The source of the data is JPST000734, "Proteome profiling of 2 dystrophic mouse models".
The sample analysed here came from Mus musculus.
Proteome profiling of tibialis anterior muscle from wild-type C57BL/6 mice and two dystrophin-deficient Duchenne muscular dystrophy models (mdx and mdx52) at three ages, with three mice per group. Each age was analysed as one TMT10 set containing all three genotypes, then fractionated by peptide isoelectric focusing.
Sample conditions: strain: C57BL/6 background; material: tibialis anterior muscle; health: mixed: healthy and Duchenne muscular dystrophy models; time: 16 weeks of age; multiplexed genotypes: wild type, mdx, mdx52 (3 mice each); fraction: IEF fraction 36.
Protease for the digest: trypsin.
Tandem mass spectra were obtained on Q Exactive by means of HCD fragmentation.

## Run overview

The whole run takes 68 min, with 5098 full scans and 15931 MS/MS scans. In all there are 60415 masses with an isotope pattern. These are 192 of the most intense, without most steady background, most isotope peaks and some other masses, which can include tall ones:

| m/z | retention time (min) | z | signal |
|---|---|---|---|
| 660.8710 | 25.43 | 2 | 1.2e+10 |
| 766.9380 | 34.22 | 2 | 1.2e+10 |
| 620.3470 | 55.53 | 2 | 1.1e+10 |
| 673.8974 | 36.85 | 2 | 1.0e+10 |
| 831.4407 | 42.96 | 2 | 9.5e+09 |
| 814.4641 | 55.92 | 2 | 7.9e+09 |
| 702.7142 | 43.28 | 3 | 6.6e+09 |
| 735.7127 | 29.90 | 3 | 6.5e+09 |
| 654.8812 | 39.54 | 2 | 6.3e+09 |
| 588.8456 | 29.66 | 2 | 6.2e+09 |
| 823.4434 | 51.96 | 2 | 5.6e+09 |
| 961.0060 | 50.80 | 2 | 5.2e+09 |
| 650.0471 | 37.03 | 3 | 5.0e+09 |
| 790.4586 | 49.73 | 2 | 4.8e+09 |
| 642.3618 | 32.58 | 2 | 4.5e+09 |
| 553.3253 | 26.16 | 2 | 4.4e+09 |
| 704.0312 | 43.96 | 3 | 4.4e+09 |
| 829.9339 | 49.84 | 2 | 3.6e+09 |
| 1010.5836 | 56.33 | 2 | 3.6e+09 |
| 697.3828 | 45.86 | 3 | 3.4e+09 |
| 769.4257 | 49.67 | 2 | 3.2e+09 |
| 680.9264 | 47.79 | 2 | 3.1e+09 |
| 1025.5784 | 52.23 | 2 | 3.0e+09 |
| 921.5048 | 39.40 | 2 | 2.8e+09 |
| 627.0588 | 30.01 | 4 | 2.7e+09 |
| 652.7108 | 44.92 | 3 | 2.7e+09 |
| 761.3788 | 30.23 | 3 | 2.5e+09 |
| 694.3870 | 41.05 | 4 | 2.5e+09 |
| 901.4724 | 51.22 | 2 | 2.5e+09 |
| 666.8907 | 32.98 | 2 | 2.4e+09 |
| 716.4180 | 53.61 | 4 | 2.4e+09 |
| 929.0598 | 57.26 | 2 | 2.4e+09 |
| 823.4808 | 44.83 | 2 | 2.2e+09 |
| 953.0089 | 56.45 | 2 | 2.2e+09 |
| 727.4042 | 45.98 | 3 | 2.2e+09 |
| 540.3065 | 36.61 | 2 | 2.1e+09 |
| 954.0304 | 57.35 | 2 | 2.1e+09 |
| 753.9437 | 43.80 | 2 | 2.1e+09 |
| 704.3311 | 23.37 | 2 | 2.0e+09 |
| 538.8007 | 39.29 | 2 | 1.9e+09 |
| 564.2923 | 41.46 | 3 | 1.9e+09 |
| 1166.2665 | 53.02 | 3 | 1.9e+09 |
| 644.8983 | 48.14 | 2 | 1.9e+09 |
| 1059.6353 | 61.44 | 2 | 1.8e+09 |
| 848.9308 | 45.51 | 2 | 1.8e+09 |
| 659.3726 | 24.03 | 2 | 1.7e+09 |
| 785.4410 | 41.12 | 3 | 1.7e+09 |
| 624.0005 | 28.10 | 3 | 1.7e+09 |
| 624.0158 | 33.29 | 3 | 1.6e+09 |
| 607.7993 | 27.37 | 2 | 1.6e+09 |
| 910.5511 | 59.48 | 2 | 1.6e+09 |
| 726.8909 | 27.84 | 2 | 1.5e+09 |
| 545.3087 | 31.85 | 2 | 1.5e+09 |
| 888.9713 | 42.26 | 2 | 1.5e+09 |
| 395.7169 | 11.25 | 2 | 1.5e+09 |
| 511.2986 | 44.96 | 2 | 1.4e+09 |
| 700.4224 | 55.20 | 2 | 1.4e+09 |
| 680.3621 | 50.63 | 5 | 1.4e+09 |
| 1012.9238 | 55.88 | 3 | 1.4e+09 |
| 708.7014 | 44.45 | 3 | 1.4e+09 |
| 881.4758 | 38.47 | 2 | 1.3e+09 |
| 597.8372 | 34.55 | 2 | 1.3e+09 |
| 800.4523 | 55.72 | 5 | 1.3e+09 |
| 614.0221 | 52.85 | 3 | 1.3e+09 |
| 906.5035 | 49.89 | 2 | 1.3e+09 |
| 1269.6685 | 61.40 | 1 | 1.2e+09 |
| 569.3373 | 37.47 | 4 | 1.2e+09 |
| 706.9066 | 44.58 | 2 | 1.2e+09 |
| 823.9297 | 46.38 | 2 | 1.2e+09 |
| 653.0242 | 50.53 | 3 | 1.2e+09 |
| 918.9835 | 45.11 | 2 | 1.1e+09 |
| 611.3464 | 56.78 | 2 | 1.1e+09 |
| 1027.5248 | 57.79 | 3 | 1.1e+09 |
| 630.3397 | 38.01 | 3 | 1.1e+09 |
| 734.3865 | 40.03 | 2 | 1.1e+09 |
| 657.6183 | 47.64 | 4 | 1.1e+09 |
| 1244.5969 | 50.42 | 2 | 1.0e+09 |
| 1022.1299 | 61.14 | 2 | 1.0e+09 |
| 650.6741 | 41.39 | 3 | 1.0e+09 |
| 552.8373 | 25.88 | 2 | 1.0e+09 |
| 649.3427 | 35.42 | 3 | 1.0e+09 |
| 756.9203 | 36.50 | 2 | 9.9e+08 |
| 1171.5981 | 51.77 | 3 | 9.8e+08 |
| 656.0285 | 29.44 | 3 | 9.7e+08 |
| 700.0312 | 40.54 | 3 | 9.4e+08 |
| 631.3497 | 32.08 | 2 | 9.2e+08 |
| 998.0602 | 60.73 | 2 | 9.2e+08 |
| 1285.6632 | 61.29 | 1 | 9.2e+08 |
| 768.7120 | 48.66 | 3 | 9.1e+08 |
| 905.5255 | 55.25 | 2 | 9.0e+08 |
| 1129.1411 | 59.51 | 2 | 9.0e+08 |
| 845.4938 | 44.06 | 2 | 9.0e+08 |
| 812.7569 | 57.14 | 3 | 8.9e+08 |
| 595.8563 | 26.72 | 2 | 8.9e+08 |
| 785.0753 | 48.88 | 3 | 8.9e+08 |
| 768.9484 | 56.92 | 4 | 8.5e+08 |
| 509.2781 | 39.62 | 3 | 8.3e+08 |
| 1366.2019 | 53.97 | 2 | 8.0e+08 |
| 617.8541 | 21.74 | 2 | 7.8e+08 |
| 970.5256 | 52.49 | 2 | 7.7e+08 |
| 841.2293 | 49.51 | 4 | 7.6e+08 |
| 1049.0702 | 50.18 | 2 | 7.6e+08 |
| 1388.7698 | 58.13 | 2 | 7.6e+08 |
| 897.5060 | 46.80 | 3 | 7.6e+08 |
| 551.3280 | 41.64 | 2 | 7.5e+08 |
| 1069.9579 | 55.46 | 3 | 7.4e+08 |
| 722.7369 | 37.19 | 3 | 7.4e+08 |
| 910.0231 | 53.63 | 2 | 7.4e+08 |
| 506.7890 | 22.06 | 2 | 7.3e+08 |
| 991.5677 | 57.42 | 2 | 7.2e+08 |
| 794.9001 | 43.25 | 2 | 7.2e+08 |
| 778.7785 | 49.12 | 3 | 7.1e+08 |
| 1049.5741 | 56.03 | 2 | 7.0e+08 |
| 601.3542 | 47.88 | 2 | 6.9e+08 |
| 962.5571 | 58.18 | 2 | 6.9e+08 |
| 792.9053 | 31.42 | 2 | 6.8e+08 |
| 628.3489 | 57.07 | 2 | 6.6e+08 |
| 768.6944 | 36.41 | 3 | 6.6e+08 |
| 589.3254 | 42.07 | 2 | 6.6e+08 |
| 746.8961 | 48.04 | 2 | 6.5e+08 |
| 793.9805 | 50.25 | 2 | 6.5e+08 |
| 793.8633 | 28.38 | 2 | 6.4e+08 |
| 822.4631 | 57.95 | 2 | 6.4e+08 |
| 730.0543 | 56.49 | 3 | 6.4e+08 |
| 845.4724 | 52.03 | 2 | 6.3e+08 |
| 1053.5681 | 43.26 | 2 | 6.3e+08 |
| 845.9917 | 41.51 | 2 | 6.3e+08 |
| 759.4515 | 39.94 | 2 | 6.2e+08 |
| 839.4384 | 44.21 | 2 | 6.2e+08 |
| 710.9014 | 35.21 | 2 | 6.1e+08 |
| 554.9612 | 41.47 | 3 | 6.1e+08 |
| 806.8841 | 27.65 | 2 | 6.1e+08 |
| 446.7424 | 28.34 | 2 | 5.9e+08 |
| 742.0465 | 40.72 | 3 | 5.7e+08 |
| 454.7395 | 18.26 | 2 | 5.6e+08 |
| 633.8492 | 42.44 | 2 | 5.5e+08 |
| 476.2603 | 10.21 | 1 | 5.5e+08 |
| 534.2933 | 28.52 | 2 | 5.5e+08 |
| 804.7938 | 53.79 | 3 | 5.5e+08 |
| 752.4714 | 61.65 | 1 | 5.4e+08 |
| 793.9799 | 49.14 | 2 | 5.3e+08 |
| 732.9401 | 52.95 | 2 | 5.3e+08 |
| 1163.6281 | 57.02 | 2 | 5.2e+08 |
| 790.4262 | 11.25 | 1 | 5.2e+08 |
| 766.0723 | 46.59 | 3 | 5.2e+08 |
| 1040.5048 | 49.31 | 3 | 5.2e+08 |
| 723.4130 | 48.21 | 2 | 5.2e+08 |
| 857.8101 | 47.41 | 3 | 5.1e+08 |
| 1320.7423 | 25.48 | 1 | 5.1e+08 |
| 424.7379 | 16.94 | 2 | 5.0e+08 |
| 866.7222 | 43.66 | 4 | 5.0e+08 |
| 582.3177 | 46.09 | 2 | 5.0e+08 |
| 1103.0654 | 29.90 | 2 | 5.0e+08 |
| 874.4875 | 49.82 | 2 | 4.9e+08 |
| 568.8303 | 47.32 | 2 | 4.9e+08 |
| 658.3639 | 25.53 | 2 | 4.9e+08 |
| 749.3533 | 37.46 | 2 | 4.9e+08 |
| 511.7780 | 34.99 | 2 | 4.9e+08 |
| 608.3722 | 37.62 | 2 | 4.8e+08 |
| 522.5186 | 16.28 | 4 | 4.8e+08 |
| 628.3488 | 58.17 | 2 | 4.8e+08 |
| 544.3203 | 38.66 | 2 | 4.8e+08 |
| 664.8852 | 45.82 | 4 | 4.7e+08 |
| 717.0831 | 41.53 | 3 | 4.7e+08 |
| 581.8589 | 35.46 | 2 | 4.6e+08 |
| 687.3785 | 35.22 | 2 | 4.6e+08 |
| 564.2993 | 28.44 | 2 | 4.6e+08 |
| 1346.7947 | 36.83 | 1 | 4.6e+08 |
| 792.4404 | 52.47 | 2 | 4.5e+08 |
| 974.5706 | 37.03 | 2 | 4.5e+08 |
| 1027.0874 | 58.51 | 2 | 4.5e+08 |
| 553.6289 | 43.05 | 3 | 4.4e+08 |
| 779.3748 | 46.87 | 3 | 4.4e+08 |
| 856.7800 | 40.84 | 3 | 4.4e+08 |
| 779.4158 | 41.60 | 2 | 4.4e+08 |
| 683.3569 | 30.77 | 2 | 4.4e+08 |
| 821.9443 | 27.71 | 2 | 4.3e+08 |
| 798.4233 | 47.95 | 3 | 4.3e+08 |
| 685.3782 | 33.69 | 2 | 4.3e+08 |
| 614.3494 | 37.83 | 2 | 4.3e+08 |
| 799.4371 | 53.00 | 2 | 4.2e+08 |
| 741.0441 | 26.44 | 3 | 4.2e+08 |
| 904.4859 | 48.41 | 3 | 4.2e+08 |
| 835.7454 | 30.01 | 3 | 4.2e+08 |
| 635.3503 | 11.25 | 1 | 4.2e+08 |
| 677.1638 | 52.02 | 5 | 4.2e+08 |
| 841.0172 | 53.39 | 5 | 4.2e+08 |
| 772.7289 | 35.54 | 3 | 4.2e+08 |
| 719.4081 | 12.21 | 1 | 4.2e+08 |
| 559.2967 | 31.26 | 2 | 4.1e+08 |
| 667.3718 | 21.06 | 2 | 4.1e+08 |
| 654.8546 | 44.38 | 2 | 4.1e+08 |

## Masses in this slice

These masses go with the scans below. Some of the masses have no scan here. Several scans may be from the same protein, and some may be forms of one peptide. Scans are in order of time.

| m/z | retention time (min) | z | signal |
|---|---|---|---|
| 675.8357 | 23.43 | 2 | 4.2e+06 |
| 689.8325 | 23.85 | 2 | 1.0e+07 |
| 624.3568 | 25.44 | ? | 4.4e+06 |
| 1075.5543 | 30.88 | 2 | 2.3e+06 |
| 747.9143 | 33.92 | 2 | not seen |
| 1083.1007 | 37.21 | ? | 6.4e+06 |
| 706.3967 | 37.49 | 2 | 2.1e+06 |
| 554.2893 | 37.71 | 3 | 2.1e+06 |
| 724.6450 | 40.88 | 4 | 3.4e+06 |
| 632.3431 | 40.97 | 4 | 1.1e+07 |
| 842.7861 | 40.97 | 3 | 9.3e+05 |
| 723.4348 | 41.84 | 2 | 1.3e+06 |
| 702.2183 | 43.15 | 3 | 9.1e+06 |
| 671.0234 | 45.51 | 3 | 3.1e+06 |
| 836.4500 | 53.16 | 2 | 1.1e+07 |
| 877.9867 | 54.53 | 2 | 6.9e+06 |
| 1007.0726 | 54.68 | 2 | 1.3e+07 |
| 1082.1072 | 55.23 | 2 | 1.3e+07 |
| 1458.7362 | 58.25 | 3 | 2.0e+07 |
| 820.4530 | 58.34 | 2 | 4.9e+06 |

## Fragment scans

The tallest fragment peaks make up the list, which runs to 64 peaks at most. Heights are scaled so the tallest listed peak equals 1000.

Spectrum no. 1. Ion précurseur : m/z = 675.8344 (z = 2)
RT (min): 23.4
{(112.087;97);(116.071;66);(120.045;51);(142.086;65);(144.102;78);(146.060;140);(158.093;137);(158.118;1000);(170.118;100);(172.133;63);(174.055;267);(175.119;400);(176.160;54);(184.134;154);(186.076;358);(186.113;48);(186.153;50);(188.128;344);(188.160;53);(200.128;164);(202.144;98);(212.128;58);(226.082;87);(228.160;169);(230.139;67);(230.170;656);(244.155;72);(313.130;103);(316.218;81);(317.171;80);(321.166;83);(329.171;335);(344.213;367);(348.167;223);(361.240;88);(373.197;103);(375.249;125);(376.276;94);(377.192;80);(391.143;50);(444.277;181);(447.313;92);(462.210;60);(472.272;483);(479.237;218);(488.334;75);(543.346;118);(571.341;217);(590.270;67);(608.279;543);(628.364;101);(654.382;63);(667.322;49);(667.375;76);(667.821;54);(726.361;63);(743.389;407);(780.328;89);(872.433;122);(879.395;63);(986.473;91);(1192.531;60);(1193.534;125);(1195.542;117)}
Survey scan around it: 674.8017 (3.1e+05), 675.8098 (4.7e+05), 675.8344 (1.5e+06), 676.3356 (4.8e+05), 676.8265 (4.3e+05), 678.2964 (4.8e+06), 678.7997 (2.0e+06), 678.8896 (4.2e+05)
Ions assigned: {"175.12": "y1", "479.24": "y3", "608.28": "y4", "780.33": "y6", "879.40": "y7", "344.21": "b1", "472.27": "b2", "571.34": "b3", "628.36": "b4", "743.39": "b5", "872.43": "b6", "986.47": "b7", "158.09": "y1-17", "348.17": "y2-17", "462.21": "y3-17", "590.27": "y4-18", "726.36": "b5-17", "316.22": "a1", "444.28": "a2", "543.35": "a3", "667.32": "precursor-17^2", "112.09": "imm. R-17", "230.17": "cleaved tag", "667.82": "precursor-17^2+i"}
Call: [TMT6plex]-NQVGDENW[Trp->Kynurenin]R (good, 90%)
Source protein: Transportin-1 (Tnpo1, Q8BFY9)

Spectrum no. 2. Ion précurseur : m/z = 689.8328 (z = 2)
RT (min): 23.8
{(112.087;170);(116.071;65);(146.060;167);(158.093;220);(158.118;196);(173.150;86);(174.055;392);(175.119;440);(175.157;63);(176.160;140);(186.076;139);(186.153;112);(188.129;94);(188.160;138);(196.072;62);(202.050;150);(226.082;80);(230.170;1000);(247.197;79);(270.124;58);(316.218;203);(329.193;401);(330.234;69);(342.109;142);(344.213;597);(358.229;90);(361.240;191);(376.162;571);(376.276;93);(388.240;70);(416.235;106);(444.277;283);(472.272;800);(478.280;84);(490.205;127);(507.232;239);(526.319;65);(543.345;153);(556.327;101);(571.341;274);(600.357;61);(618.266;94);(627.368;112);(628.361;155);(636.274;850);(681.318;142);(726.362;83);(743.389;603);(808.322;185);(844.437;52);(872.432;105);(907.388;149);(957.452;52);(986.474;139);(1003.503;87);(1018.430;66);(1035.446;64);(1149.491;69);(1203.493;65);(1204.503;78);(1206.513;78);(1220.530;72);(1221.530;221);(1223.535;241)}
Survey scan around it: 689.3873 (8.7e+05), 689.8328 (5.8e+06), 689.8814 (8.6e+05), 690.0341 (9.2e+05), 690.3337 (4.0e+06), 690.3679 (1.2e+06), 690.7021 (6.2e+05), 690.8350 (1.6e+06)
Relative to scan 1, the neutral mass is about 28.00 Da heavier. Recurring here: scan 1's b1, b2, b3, b4, b5, b6, b7 and y1. Shifted by that mass: that scan's y3 to 507.23, y4 to 636.27, y6 to 808.32, y7 to 907.39.
Ions assigned: {"175.12": "y1", "507.23": "y3", "636.27": "y4", "808.32": "y6", "907.39": "y7", "1035.45": "y8", "344.21": "b1", "472.27": "b2", "571.34": "b3", "628.36": "b4", "743.39": "b5", "872.43": "b6", "986.47": "b7", "158.09": "y1-17", "376.16": "y2-17", "490.21": "y3-17", "618.27": "y4-18", "1018.43": "y8-17", "726.36": "b5-17", "316.22": "a1", "444.28": "a2", "543.35": "a3", "844.44": "a6", "681.32": "precursor-17^2", "112.09": "imm. R-17", "230.17": "cleaved tag"}
Call: [TMT6plex]-NQVGDENW[Dioxidation]R (good, 90%)
Source protein: Transportin-1 (Tnpo1, Q8BFY9)

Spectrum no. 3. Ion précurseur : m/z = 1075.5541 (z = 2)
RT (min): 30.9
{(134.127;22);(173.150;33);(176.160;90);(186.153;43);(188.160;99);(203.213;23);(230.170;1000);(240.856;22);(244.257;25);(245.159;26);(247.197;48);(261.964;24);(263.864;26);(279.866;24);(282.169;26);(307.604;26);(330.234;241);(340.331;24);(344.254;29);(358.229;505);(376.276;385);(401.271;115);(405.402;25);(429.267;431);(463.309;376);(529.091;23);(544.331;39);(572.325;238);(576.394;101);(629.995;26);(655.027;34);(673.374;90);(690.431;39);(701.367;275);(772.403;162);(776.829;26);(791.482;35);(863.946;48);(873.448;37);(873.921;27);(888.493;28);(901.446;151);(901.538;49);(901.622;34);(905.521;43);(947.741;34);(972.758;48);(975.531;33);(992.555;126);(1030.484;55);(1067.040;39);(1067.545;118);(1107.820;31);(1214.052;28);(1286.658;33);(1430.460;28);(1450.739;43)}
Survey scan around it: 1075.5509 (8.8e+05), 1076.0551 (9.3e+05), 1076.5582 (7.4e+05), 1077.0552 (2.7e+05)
Ions assigned: {"376.28": "y1", "463.31": "y2", "576.39": "y3", "690.43": "y4", "791.48": "y5", "905.52": "y6", "992.56": "y7", "358.23": "b1", "429.27": "b2", "572.33": "b3", "701.37": "b4", "772.40": "b5", "901.45": "b6", "1030.48": "b7", "888.49": "y6-17", "975.53": "y7-17", "330.23": "a1", "401.27": "a2", "544.33": "a3", "673.37": "a4", "873.45": "a6", "1067.04": "precursor-17^2", "230.17": "cleaved tag"}
Call: [TMT6plex]-QAE[Methyl]EAEEQSNTNLSK[TMT6plex] (good, 90%)
Source protein: Myosin-2 (Myh2, G3UW82)

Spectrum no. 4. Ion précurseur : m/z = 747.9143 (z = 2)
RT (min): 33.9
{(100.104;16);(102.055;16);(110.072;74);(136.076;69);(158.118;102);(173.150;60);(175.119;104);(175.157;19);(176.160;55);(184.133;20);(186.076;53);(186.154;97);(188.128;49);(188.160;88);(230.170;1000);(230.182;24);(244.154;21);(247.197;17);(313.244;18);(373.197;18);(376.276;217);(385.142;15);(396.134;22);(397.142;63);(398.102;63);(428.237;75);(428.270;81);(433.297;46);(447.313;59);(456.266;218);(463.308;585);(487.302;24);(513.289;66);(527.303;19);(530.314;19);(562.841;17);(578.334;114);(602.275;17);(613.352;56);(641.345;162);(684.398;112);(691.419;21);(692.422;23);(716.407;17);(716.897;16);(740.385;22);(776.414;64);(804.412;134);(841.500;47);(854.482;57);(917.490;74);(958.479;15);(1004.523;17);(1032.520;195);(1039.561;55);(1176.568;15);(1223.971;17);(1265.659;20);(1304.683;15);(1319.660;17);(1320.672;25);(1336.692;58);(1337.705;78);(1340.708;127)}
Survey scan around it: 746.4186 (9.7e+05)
Ions assigned: {"376.28": "y1", "463.31": "y2", "578.33": "y3", "691.42": "y4", "854.48": "y5", "1039.56": "y7", "456.27": "b2", "513.29": "b3", "641.35": "b4", "804.41": "b5", "917.49": "b6", "1032.52": "b7", "428.27": "a2", "613.35": "a4", "776.41": "a5", "1004.52": "a7", "102.06": "imm. E", "136.08": "imm. Y", "230.17": "cleaved tag"}
Call: [TMT6plex]-PEGQYIDSK[TMT6plex] (firm, 99%)
Source protein: Myosin-2 (Myh2, G3UW82)

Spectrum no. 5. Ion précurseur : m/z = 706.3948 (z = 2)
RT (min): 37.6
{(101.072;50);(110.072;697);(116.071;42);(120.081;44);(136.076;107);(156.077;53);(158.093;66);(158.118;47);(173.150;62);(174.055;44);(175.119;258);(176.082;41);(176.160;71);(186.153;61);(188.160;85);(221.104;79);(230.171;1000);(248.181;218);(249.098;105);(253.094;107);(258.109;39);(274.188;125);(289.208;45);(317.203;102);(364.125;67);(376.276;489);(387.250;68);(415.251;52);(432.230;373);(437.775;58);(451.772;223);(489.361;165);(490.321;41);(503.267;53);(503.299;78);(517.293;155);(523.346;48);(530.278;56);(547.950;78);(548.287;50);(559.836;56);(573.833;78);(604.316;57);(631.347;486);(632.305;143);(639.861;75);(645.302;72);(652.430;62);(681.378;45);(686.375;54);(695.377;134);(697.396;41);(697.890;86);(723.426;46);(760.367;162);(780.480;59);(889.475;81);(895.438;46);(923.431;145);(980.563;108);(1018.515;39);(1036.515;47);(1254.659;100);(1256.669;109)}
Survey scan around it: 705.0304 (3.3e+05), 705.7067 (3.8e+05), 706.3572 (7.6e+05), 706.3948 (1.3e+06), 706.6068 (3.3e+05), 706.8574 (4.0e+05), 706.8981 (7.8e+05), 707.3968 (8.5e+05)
Ions assigned: {"376.28": "y1", "489.36": "y2", "652.43": "y3", "780.48": "y4", "980.56": "y6", "317.20": "b1", "432.23": "b2", "503.27": "b3", "632.31": "b4", "760.37": "b5", "923.43": "b6", "1036.52": "b7", "289.21": "a1", "604.32": "a4", "895.44": "a6", "697.40": "precursor-18^2", "101.07": "imm. Q", "136.08": "imm. Y", "230.17": "cleaved tag"}
Call: [TMT6plex]-SDAEQYLK[TMT6plex] (firm, 99%)
Source protein: Exocyst complex component 5 (Exoc5, Q3TPX4)

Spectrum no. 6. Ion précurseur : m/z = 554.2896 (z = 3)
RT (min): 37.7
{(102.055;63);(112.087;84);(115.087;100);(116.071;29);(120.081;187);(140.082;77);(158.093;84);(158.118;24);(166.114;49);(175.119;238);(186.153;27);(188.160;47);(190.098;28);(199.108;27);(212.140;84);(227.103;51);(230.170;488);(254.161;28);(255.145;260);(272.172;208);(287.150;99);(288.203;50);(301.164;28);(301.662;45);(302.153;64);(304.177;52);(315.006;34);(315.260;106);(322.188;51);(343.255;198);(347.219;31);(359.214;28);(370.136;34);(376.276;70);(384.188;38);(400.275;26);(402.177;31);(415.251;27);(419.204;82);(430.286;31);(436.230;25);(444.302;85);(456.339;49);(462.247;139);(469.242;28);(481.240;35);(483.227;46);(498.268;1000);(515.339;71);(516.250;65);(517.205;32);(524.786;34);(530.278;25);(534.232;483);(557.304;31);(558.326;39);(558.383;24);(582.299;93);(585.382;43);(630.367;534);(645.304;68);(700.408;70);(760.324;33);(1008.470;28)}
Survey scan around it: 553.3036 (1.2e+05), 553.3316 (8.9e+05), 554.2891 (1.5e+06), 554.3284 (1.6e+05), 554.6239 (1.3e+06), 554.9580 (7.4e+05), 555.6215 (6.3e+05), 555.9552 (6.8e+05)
Ions assigned: none
Call: unassigned

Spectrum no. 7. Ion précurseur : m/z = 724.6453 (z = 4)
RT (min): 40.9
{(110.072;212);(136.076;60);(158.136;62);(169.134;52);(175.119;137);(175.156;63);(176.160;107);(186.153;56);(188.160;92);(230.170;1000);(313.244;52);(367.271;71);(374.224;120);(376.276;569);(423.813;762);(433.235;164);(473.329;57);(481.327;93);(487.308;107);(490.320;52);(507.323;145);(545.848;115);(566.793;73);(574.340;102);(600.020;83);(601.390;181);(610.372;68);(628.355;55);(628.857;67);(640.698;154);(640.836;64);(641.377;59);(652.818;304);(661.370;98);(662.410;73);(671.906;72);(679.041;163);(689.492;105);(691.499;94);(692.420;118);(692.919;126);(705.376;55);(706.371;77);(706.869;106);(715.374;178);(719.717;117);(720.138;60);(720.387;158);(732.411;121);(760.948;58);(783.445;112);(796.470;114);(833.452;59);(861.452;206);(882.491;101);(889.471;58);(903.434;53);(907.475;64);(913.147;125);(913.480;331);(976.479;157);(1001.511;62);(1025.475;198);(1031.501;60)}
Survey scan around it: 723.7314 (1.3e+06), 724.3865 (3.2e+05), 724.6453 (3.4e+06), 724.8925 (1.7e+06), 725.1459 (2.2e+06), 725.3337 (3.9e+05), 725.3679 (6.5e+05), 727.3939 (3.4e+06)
Ions assigned: {"376.28": "y1", "367.27": "y2^2", "423.81": "y3^2", "481.33": "y4^2", "545.85": "y5^2", "610.37": "y6^2", "760.95": "y9^2", "796.47": "y10^2", "882.49": "y12^2", "640.70": "y13^3", "679.04": "y14^3", "374.22": "b2", "487.31": "b3", "574.34": "b4", "661.37": "b5", "732.41": "b6", "861.45": "b7", "976.48": "b8", "566.79": "b9^2", "652.82": "b11^2", "903.43": "b16^2", "1025.48": "b18^2", "833.45": "a7", "720.14": "precursor-18^4", "720.39": "precursor-17^4", "230.17": "cleaved tag"}
Call: [TMT6plex]-GSLSSAEDRGDASTLEEDLK[TMT6plex]K[TMT6plex] (firm, 99%)
Source protein: Triacylglycerol hydrolase DDHD2 (Ddhd2, Q80Y98)

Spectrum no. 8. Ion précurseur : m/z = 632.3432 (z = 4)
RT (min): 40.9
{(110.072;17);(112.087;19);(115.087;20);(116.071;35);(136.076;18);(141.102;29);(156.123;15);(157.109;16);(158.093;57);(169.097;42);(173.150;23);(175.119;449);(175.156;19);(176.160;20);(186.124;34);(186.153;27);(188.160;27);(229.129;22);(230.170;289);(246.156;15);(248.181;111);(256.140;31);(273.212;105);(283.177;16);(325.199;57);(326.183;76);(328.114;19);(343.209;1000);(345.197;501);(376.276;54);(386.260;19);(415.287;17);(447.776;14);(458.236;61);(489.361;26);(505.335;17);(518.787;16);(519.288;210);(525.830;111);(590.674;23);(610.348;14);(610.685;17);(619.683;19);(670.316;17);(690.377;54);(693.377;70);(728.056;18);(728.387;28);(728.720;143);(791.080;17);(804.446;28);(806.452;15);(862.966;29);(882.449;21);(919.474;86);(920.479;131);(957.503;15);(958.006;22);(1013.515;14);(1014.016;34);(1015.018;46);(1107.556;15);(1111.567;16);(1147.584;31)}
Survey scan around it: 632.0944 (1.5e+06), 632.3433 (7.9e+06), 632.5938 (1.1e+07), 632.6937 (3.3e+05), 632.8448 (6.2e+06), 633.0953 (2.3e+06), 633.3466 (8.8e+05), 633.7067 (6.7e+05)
Ions assigned: {"175.12": "y1", "246.16": "y2", "343.21": "y3", "458.24": "y4", "670.32": "y6", "728.06": "y15^3", "345.20": "b1", "519.29": "b5^2", "590.67": "b9^3", "619.68": "b10^3", "690.38": "b12^3", "728.72": "b13^3", "157.11": "y1-18", "158.09": "y1-17", "229.13": "y2-17", "325.20": "y3-18", "326.18": "y3-17", "141.10": "internal-PA-28", "169.10": "internal-PA", "328.11": "internal-PDD", "415.29": "internal-GK[TMT6plex]", "505.34": "internal-FK[TMT6plex]", "693.38": "internal-GK[TMT6plex]YD", "112.09": "imm. R-17", "136.08": "imm. Y", "230.17": "cleaved tag", "728.39": "y15^3+i"}
Call: [TMT6plex]-N[Deamidated]GK[TMT6plex]YDLDFK[TMT6plex]SPDDPAR (firm, 98%)
Source protein: Beta-enolase (Eno3, P21550)

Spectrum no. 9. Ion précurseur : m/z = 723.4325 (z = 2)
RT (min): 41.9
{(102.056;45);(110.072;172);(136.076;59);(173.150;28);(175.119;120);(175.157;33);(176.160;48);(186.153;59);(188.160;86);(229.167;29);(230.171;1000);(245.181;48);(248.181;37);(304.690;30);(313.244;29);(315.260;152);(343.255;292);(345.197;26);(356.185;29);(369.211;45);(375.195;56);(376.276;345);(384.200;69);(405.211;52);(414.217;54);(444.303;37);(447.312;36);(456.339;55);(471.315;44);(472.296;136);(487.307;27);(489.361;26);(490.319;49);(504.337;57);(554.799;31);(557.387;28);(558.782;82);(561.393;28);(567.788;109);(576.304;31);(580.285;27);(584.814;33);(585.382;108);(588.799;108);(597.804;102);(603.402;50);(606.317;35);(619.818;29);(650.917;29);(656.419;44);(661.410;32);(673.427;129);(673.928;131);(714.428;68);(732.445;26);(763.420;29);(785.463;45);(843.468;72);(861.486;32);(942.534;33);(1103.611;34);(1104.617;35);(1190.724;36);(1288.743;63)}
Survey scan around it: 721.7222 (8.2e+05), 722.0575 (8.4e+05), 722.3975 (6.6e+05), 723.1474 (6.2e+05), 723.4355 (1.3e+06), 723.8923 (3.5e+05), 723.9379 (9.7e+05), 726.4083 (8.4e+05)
Ions assigned: {"376.28": "y1", "504.34": "y2", "603.40": "y3", "732.45": "y4", "861.49": "y5", "1103.61": "y7", "343.26": "b1", "456.34": "b2", "585.38": "b3", "714.43": "b4", "843.47": "b5", "942.53": "b6", "487.31": "y2-17", "315.26": "a1", "557.39": "a3", "102.06": "imm. E", "230.17": "cleaved tag", "1104.62": "y7+i"}
Call: [TMT6plex]-LIEEEVQK[TMT6plex] (firm, 99%)
Source protein: Ubiquitin carboxyl-terminal hydrolase isozyme L5 (Uchl5, Q9WUP7)

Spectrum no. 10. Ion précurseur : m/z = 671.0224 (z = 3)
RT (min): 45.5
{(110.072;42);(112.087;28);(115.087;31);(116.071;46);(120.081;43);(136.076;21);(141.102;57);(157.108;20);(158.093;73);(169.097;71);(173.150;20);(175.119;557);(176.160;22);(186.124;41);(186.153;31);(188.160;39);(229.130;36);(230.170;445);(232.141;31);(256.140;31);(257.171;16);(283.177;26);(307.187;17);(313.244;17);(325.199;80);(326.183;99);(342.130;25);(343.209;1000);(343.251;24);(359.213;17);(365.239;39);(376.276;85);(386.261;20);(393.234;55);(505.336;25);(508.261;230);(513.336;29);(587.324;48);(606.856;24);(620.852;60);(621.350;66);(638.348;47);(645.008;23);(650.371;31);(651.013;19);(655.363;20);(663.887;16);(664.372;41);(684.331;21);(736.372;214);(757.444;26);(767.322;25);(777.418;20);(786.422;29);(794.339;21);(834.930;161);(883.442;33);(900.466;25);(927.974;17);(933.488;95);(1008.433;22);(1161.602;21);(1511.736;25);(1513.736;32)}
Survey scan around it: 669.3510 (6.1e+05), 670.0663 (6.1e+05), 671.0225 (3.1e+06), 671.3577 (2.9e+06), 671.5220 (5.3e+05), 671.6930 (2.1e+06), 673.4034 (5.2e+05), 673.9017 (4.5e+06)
Ions assigned: none
Call: no confident match

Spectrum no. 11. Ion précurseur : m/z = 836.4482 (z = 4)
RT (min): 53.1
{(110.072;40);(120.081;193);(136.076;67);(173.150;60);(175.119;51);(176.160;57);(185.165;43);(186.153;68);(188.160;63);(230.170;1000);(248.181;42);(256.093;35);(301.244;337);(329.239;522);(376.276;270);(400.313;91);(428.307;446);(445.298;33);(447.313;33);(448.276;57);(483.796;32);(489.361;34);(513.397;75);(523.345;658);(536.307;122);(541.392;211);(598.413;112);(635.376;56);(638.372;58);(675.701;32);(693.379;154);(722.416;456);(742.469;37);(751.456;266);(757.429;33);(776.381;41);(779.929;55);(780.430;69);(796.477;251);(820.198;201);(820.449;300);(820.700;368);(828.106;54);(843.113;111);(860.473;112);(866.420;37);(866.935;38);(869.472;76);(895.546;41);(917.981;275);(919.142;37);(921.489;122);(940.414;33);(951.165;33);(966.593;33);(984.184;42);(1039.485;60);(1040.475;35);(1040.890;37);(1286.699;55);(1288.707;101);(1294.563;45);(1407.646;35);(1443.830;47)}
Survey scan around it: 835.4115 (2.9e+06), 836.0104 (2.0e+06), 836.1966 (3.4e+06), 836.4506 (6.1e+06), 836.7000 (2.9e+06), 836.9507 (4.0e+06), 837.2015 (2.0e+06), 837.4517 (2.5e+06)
Ions assigned: {"376.28": "y1", "523.35": "y2", "638.37": "y3", "751.46": "y4", "1443.83": "y8", "722.42": "y8^2", "779.93": "y9^2", "675.70": "y12^3", "828.11": "y17^3", "329.24": "b1", "428.31": "b2", "541.39": "b3", "598.41": "b4", "860.47": "b6", "796.48": "b6-64", "895.55": "b7-64", "301.24": "a1", "400.31": "a2", "513.40": "a3", "820.20": "precursor-64^4", "693.38": "internal-N[Deamidated]GK[TMT6plex]Y", "120.08": "imm. F", "136.08": "imm. Y", "230.17": "cleaved tag", "780.43": "y9^2+i", "820.45": "precursor-64^4+i", "820.70": "precursor-64^4+2i"}
Call: [TMT6plex]-VVIGM[Oxidation]DVAASEFYRN[Deamidated]GK[TMT6plex]YDLDFK[TMT6plex] via the M+1 peak (good, 90%)
Source protein: Beta-enolase (Eno3, P21550)

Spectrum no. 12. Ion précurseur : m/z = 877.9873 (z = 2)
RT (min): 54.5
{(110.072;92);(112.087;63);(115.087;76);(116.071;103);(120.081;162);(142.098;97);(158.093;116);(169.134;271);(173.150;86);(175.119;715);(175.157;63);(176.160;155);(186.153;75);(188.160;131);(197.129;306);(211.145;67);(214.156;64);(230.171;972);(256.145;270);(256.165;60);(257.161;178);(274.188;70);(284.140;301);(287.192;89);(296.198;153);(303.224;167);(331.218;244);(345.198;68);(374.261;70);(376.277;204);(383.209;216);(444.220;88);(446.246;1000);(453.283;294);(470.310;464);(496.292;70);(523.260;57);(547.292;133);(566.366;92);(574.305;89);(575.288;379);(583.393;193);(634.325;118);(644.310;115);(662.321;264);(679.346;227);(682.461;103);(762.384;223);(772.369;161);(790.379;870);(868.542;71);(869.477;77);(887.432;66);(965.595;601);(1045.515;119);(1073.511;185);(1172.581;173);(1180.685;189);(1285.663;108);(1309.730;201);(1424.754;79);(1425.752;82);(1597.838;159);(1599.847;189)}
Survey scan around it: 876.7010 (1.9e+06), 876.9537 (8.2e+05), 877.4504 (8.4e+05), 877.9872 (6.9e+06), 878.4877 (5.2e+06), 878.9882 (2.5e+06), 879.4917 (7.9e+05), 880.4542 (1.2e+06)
Ions assigned: {"175.12": "y1", "274.19": "y2", "470.31": "y4", "583.39": "y5", "682.46": "y6", "868.54": "y7", "965.60": "y8", "1180.69": "y10", "1309.73": "y11", "1424.75": "y12", "331.22": "b1", "446.25": "b2", "575.29": "b3", "662.32": "b4", "790.38": "b5", "887.43": "b6", "1073.51": "b7", "1172.58": "b8", "1285.66": "b9", "158.09": "y1-17", "257.16": "y2-17", "453.28": "y4-17", "566.37": "y5-17", "644.31": "b4-18", "772.37": "b5-18", "303.22": "a1", "547.29": "a3", "634.33": "a4", "762.38": "a5", "1045.52": "a7", "869.48": "precursor-17^2", "169.13": "internal-PV-28", "197.13": "internal-PV", "211.15": "internal-LP", "256.15": "internal-PW-28", "284.14": "internal-PW", "296.20": "internal-PVV", "383.21": "internal-PWV", "496.29": "internal-PWVL", "112.09": "imm. R-17", "230.17": "cleaved tag", "1425.75": "y12+i"}
Call: [TMT6plex]-TDESQPWVLPVVR (firm, 99%)
Source protein: Aspartate aminotransferase, cytoplasmic (Got1, P05201)

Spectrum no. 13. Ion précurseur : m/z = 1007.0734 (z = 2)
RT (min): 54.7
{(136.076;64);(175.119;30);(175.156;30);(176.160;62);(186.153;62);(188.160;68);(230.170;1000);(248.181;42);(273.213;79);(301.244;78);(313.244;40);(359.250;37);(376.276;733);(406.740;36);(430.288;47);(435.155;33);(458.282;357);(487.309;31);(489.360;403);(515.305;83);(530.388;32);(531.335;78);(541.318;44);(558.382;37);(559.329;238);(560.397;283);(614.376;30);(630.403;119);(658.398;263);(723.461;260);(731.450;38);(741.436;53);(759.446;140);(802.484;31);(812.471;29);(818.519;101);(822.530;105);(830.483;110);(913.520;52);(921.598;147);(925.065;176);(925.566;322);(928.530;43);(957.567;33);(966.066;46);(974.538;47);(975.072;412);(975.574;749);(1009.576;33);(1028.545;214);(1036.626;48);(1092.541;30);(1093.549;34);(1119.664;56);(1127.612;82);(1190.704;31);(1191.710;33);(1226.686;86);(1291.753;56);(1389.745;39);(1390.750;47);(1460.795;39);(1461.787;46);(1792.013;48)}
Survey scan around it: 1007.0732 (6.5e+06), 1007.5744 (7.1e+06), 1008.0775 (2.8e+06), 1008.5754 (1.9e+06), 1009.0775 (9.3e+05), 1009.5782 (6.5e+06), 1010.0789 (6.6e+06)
Ions assigned: {"376.28": "y1", "489.36": "y2", "560.40": "y3", "723.46": "y4", "822.53": "y5", "921.60": "y6", "1036.63": "y7", "458.28": "b1", "559.33": "b2", "658.40": "b3", "759.45": "b4", "830.48": "b5", "1092.54": "b7", "359.25": "y1-17", "1119.66": "y8-64", "1190.70": "y9-64", "1291.75": "y10-64", "541.32": "b2-18", "741.44": "b4-18", "812.47": "b5-18", "913.52": "b6-64", "1028.55": "b7-64", "1127.61": "b8-64", "1226.69": "b9-64", "1389.75": "b10-64", "430.29": "a1", "531.34": "a2", "630.40": "a3", "731.45": "a4", "802.48": "a5", "975.07": "precursor-64^2", "435.16": "internal-TAM[Oxidation]D", "136.08": "imm. Y", "230.17": "cleaved tag", "975.57": "precursor-64^2+i", "1093.55": "b7+i", "1191.71": "y9-64+i", "1390.75": "b10-64+i"}
Call: [TMT6plex]-K[Succinyl]TVTAM[Oxidation]DVVYALK[TMT6plex] (good, 90%)
Source protein: Histone H4 (H4c1, P62806)

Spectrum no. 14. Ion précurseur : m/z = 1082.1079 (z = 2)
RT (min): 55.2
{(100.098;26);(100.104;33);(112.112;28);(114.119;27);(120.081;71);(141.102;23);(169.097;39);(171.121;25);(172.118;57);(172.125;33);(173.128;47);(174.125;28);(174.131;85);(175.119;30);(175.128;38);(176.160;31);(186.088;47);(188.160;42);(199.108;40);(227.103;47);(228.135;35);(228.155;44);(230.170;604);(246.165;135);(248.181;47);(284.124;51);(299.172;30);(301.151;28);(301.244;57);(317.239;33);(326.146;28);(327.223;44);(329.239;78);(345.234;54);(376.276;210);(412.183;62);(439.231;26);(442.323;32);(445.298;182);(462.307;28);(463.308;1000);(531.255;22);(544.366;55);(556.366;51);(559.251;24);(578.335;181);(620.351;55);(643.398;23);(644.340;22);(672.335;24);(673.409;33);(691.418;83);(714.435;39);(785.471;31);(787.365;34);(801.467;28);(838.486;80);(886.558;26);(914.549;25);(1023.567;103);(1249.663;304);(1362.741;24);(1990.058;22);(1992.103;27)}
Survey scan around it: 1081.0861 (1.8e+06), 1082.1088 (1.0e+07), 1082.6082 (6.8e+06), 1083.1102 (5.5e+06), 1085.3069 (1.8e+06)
Compared with scan 4, the neutral mass is about 668.39 Da heavier. Recurring here: scan 4's y1, y2, y3 and y4.
Ions assigned: {"376.28": "y1", "463.31": "y2", "578.34": "y3", "691.42": "y4", "329.24": "b1", "442.32": "b2", "556.37": "b3", "714.44": "b5", "785.47": "b6", "445.30": "y2-18", "673.41": "y4-18", "301.24": "a1", "186.09": "internal-NA", "199.11": "internal-PE-28", "227.10": "internal-PE", "228.14": "internal-LN", "284.12": "internal-PEG", "299.17": "internal-LNA", "412.18": "internal-PEGQ", "230.17": "cleaved tag"}
Call: [TMT6plex]-VLNASAIPEGQYIDSK[TMT6plex] (firm, 98%)
Source protein: Myosin-2 (Myh2, G3UW82)

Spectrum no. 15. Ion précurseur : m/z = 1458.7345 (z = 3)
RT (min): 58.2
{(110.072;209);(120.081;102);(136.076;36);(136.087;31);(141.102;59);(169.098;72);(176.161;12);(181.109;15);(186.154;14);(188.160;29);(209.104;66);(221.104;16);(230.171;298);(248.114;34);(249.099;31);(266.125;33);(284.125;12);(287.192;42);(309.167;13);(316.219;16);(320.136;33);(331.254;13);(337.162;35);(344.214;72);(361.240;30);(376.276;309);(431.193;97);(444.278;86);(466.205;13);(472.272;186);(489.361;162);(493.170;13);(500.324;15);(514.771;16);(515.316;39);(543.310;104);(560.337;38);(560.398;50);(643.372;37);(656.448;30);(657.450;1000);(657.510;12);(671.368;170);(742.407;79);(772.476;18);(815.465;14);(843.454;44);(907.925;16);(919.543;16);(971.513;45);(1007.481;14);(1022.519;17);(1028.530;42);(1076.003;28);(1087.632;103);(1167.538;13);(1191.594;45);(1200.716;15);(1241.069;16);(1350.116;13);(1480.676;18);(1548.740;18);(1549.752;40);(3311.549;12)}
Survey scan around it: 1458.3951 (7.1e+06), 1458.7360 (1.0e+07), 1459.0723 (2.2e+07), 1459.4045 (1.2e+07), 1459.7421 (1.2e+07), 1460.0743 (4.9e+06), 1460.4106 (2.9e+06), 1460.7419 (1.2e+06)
Ions assigned: {"376.28": "y1", "489.36": "y2", "560.40": "y3", "657.45": "y4", "772.48": "y5", "919.54": "y6", "1087.63": "y8", "1200.72": "y9", "287.19": "b1", "344.21": "b2", "472.27": "b3", "543.31": "b4", "671.37": "b5", "742.41": "b6", "843.45": "b7", "971.51": "b8", "1028.53": "b9", "1191.59": "b10", "1548.74": "b13", "907.93": "b15^2", "1007.48": "b18^2", "1076.00": "b19^2", "1480.68": "b26^2", "1167.54": "b21-17^2", "316.22": "a2", "444.28": "a3", "515.32": "a4", "643.37": "a5", "141.10": "internal-PA-28", "169.10": "internal-PA", "181.11": "internal-HA-28", "209.10": "internal-HA", "266.13": "internal-HAG", "284.13": "internal-DPA", "337.16": "internal-HAGA", "431.19": "internal-PAFD", "110.07": "imm. H", "120.08": "imm. F", "136.08": "imm. Y", "230.17": "cleaved tag"}
Call: [TMT6plex]-GGQAQATQGYLEDEHAGAHAEEAFFN[Deamidated]TILPAFDPALK[TMT6plex] (tentative, 50%); else [TMT6plex]-GGQAQATQGYLEDEHAGAHAEEAFFNTILPAFDPALK[TMT6plex] via the M+1 peak (tentative, 40%)
The 1 Da shift has two readings: isotope or deamidation.
Source protein: C->U-editing enzyme APOBEC-2 (Apobec2, Q9WV35)

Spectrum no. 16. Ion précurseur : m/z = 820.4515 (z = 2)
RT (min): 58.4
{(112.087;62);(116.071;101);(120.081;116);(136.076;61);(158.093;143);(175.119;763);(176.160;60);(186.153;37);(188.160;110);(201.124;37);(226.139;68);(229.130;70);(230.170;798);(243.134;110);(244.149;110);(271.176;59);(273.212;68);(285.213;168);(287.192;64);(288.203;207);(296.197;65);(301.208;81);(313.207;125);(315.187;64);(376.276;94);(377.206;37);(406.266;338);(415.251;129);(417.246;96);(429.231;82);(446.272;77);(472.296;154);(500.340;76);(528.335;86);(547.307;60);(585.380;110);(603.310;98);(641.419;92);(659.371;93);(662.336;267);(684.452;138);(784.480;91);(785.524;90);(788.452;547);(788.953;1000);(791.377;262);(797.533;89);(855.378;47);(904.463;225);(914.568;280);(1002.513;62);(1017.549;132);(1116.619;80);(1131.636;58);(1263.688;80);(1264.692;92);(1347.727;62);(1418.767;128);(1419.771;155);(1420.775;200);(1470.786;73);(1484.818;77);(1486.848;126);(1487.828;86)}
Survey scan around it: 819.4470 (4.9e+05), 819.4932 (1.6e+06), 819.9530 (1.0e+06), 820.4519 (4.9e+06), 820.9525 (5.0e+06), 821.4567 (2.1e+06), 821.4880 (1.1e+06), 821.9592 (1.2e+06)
Ions assigned: {"175.12": "y1", "446.27": "y4", "785.52": "y7", "914.57": "y8", "1116.62": "y10", "1263.69": "y11", "377.21": "b1", "855.38": "b5", "158.09": "y1-17", "229.13": "y2-17", "547.31": "b3-64", "662.34": "b4-64", "791.38": "b5-64", "904.46": "b6-64", "1017.55": "b7-64", "788.45": "precursor-64^2", "112.09": "imm. R-17", "120.08": "imm. F", "230.17": "cleaved tag", "788.95": "precursor-64^2+i", "1264.69": "y11+i"}
Call: [TMT6plex]-M[Oxidation]FSDEILLSLAR (firm, 99%)
Source protein: Protein O-glucosyltransferase 3 (Poglut3, G5E897)

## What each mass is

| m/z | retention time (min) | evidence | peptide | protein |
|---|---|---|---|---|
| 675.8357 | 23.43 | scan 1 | [TMT6plex]-NQVGDENW[Trp->Kynurenin]R | Tnpo1 |
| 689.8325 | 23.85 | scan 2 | [TMT6plex]-NQVGDENW[Dioxidation]R | Tnpo1 |
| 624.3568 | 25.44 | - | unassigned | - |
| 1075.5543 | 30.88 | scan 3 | [TMT6plex]-QAE[Methyl]EAEEQSNTNLSK[TMT6plex] | Myh2 |
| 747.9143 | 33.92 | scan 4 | [TMT6plex]-PEGQYIDSK[TMT6plex] | Myh2 |
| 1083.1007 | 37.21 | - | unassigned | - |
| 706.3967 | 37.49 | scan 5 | [TMT6plex]-SDAEQYLK[TMT6plex] | Exoc5 |
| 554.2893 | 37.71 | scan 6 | unassigned | - |
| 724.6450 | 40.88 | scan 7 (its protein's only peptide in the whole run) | [TMT6plex]-GSLSSAEDRGDASTLEEDLK[TMT6plex]K[TMT6plex] | Ddhd2 (rests on one peptide) |
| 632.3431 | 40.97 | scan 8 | [TMT6plex]-N[Deamidated]GK[TMT6plex]YDLDFK[TMT6plex]SPDDPAR | Eno3 |
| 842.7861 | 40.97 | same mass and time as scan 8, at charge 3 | [TMT6plex]-N[Deamidated]GK[TMT6plex]YDLDFK[TMT6plex]SPDDPAR | Eno3 |
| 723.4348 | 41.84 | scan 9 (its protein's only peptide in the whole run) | [TMT6plex]-LIEEEVQK[TMT6plex] | Uchl5 (rests on one peptide) |
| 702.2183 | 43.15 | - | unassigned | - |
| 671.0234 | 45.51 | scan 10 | unassigned | - |
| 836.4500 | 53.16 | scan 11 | [TMT6plex]-VVIGM[Oxidation]DVAASEFYRN[Deamidated]GK[TMT6plex]YDLDFK[TMT6plex] via the M+1 peak | Eno3 |
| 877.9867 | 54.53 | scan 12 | [TMT6plex]-TDESQPWVLPVVR | Got1 |
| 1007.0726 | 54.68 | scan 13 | [TMT6plex]-K[Succinyl]TVTAM[Oxidation]DVVYALK[TMT6plex] | H4c1 |
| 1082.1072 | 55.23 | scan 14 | [TMT6plex]-VLNASAIPEGQYIDSK[TMT6plex] | Myh2 |
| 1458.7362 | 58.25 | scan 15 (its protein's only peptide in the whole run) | [TMT6plex]-GGQAQATQGYLEDEHAGAHAEEAFFN[Deamidated]TILPAFDPALK[TMT6plex] (uncertain) | Apobec2 (rests on one peptide) |
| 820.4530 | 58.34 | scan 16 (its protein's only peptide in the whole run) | [TMT6plex]-M[Oxidation]FSDEILLSLAR | Poglut3 (rests on one peptide) |

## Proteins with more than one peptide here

- Scans 3, 4 and 14: 3 peptides of Myosin-2 (Myh2, G3UW82). These scans cover residues 731-746 and 1888-1902 of its 1942 residues.
- Scans 8 and 11: 2 peptides of Beta-enolase (Eno3, P21550). These scans cover residues 240-269 of its 434 residues.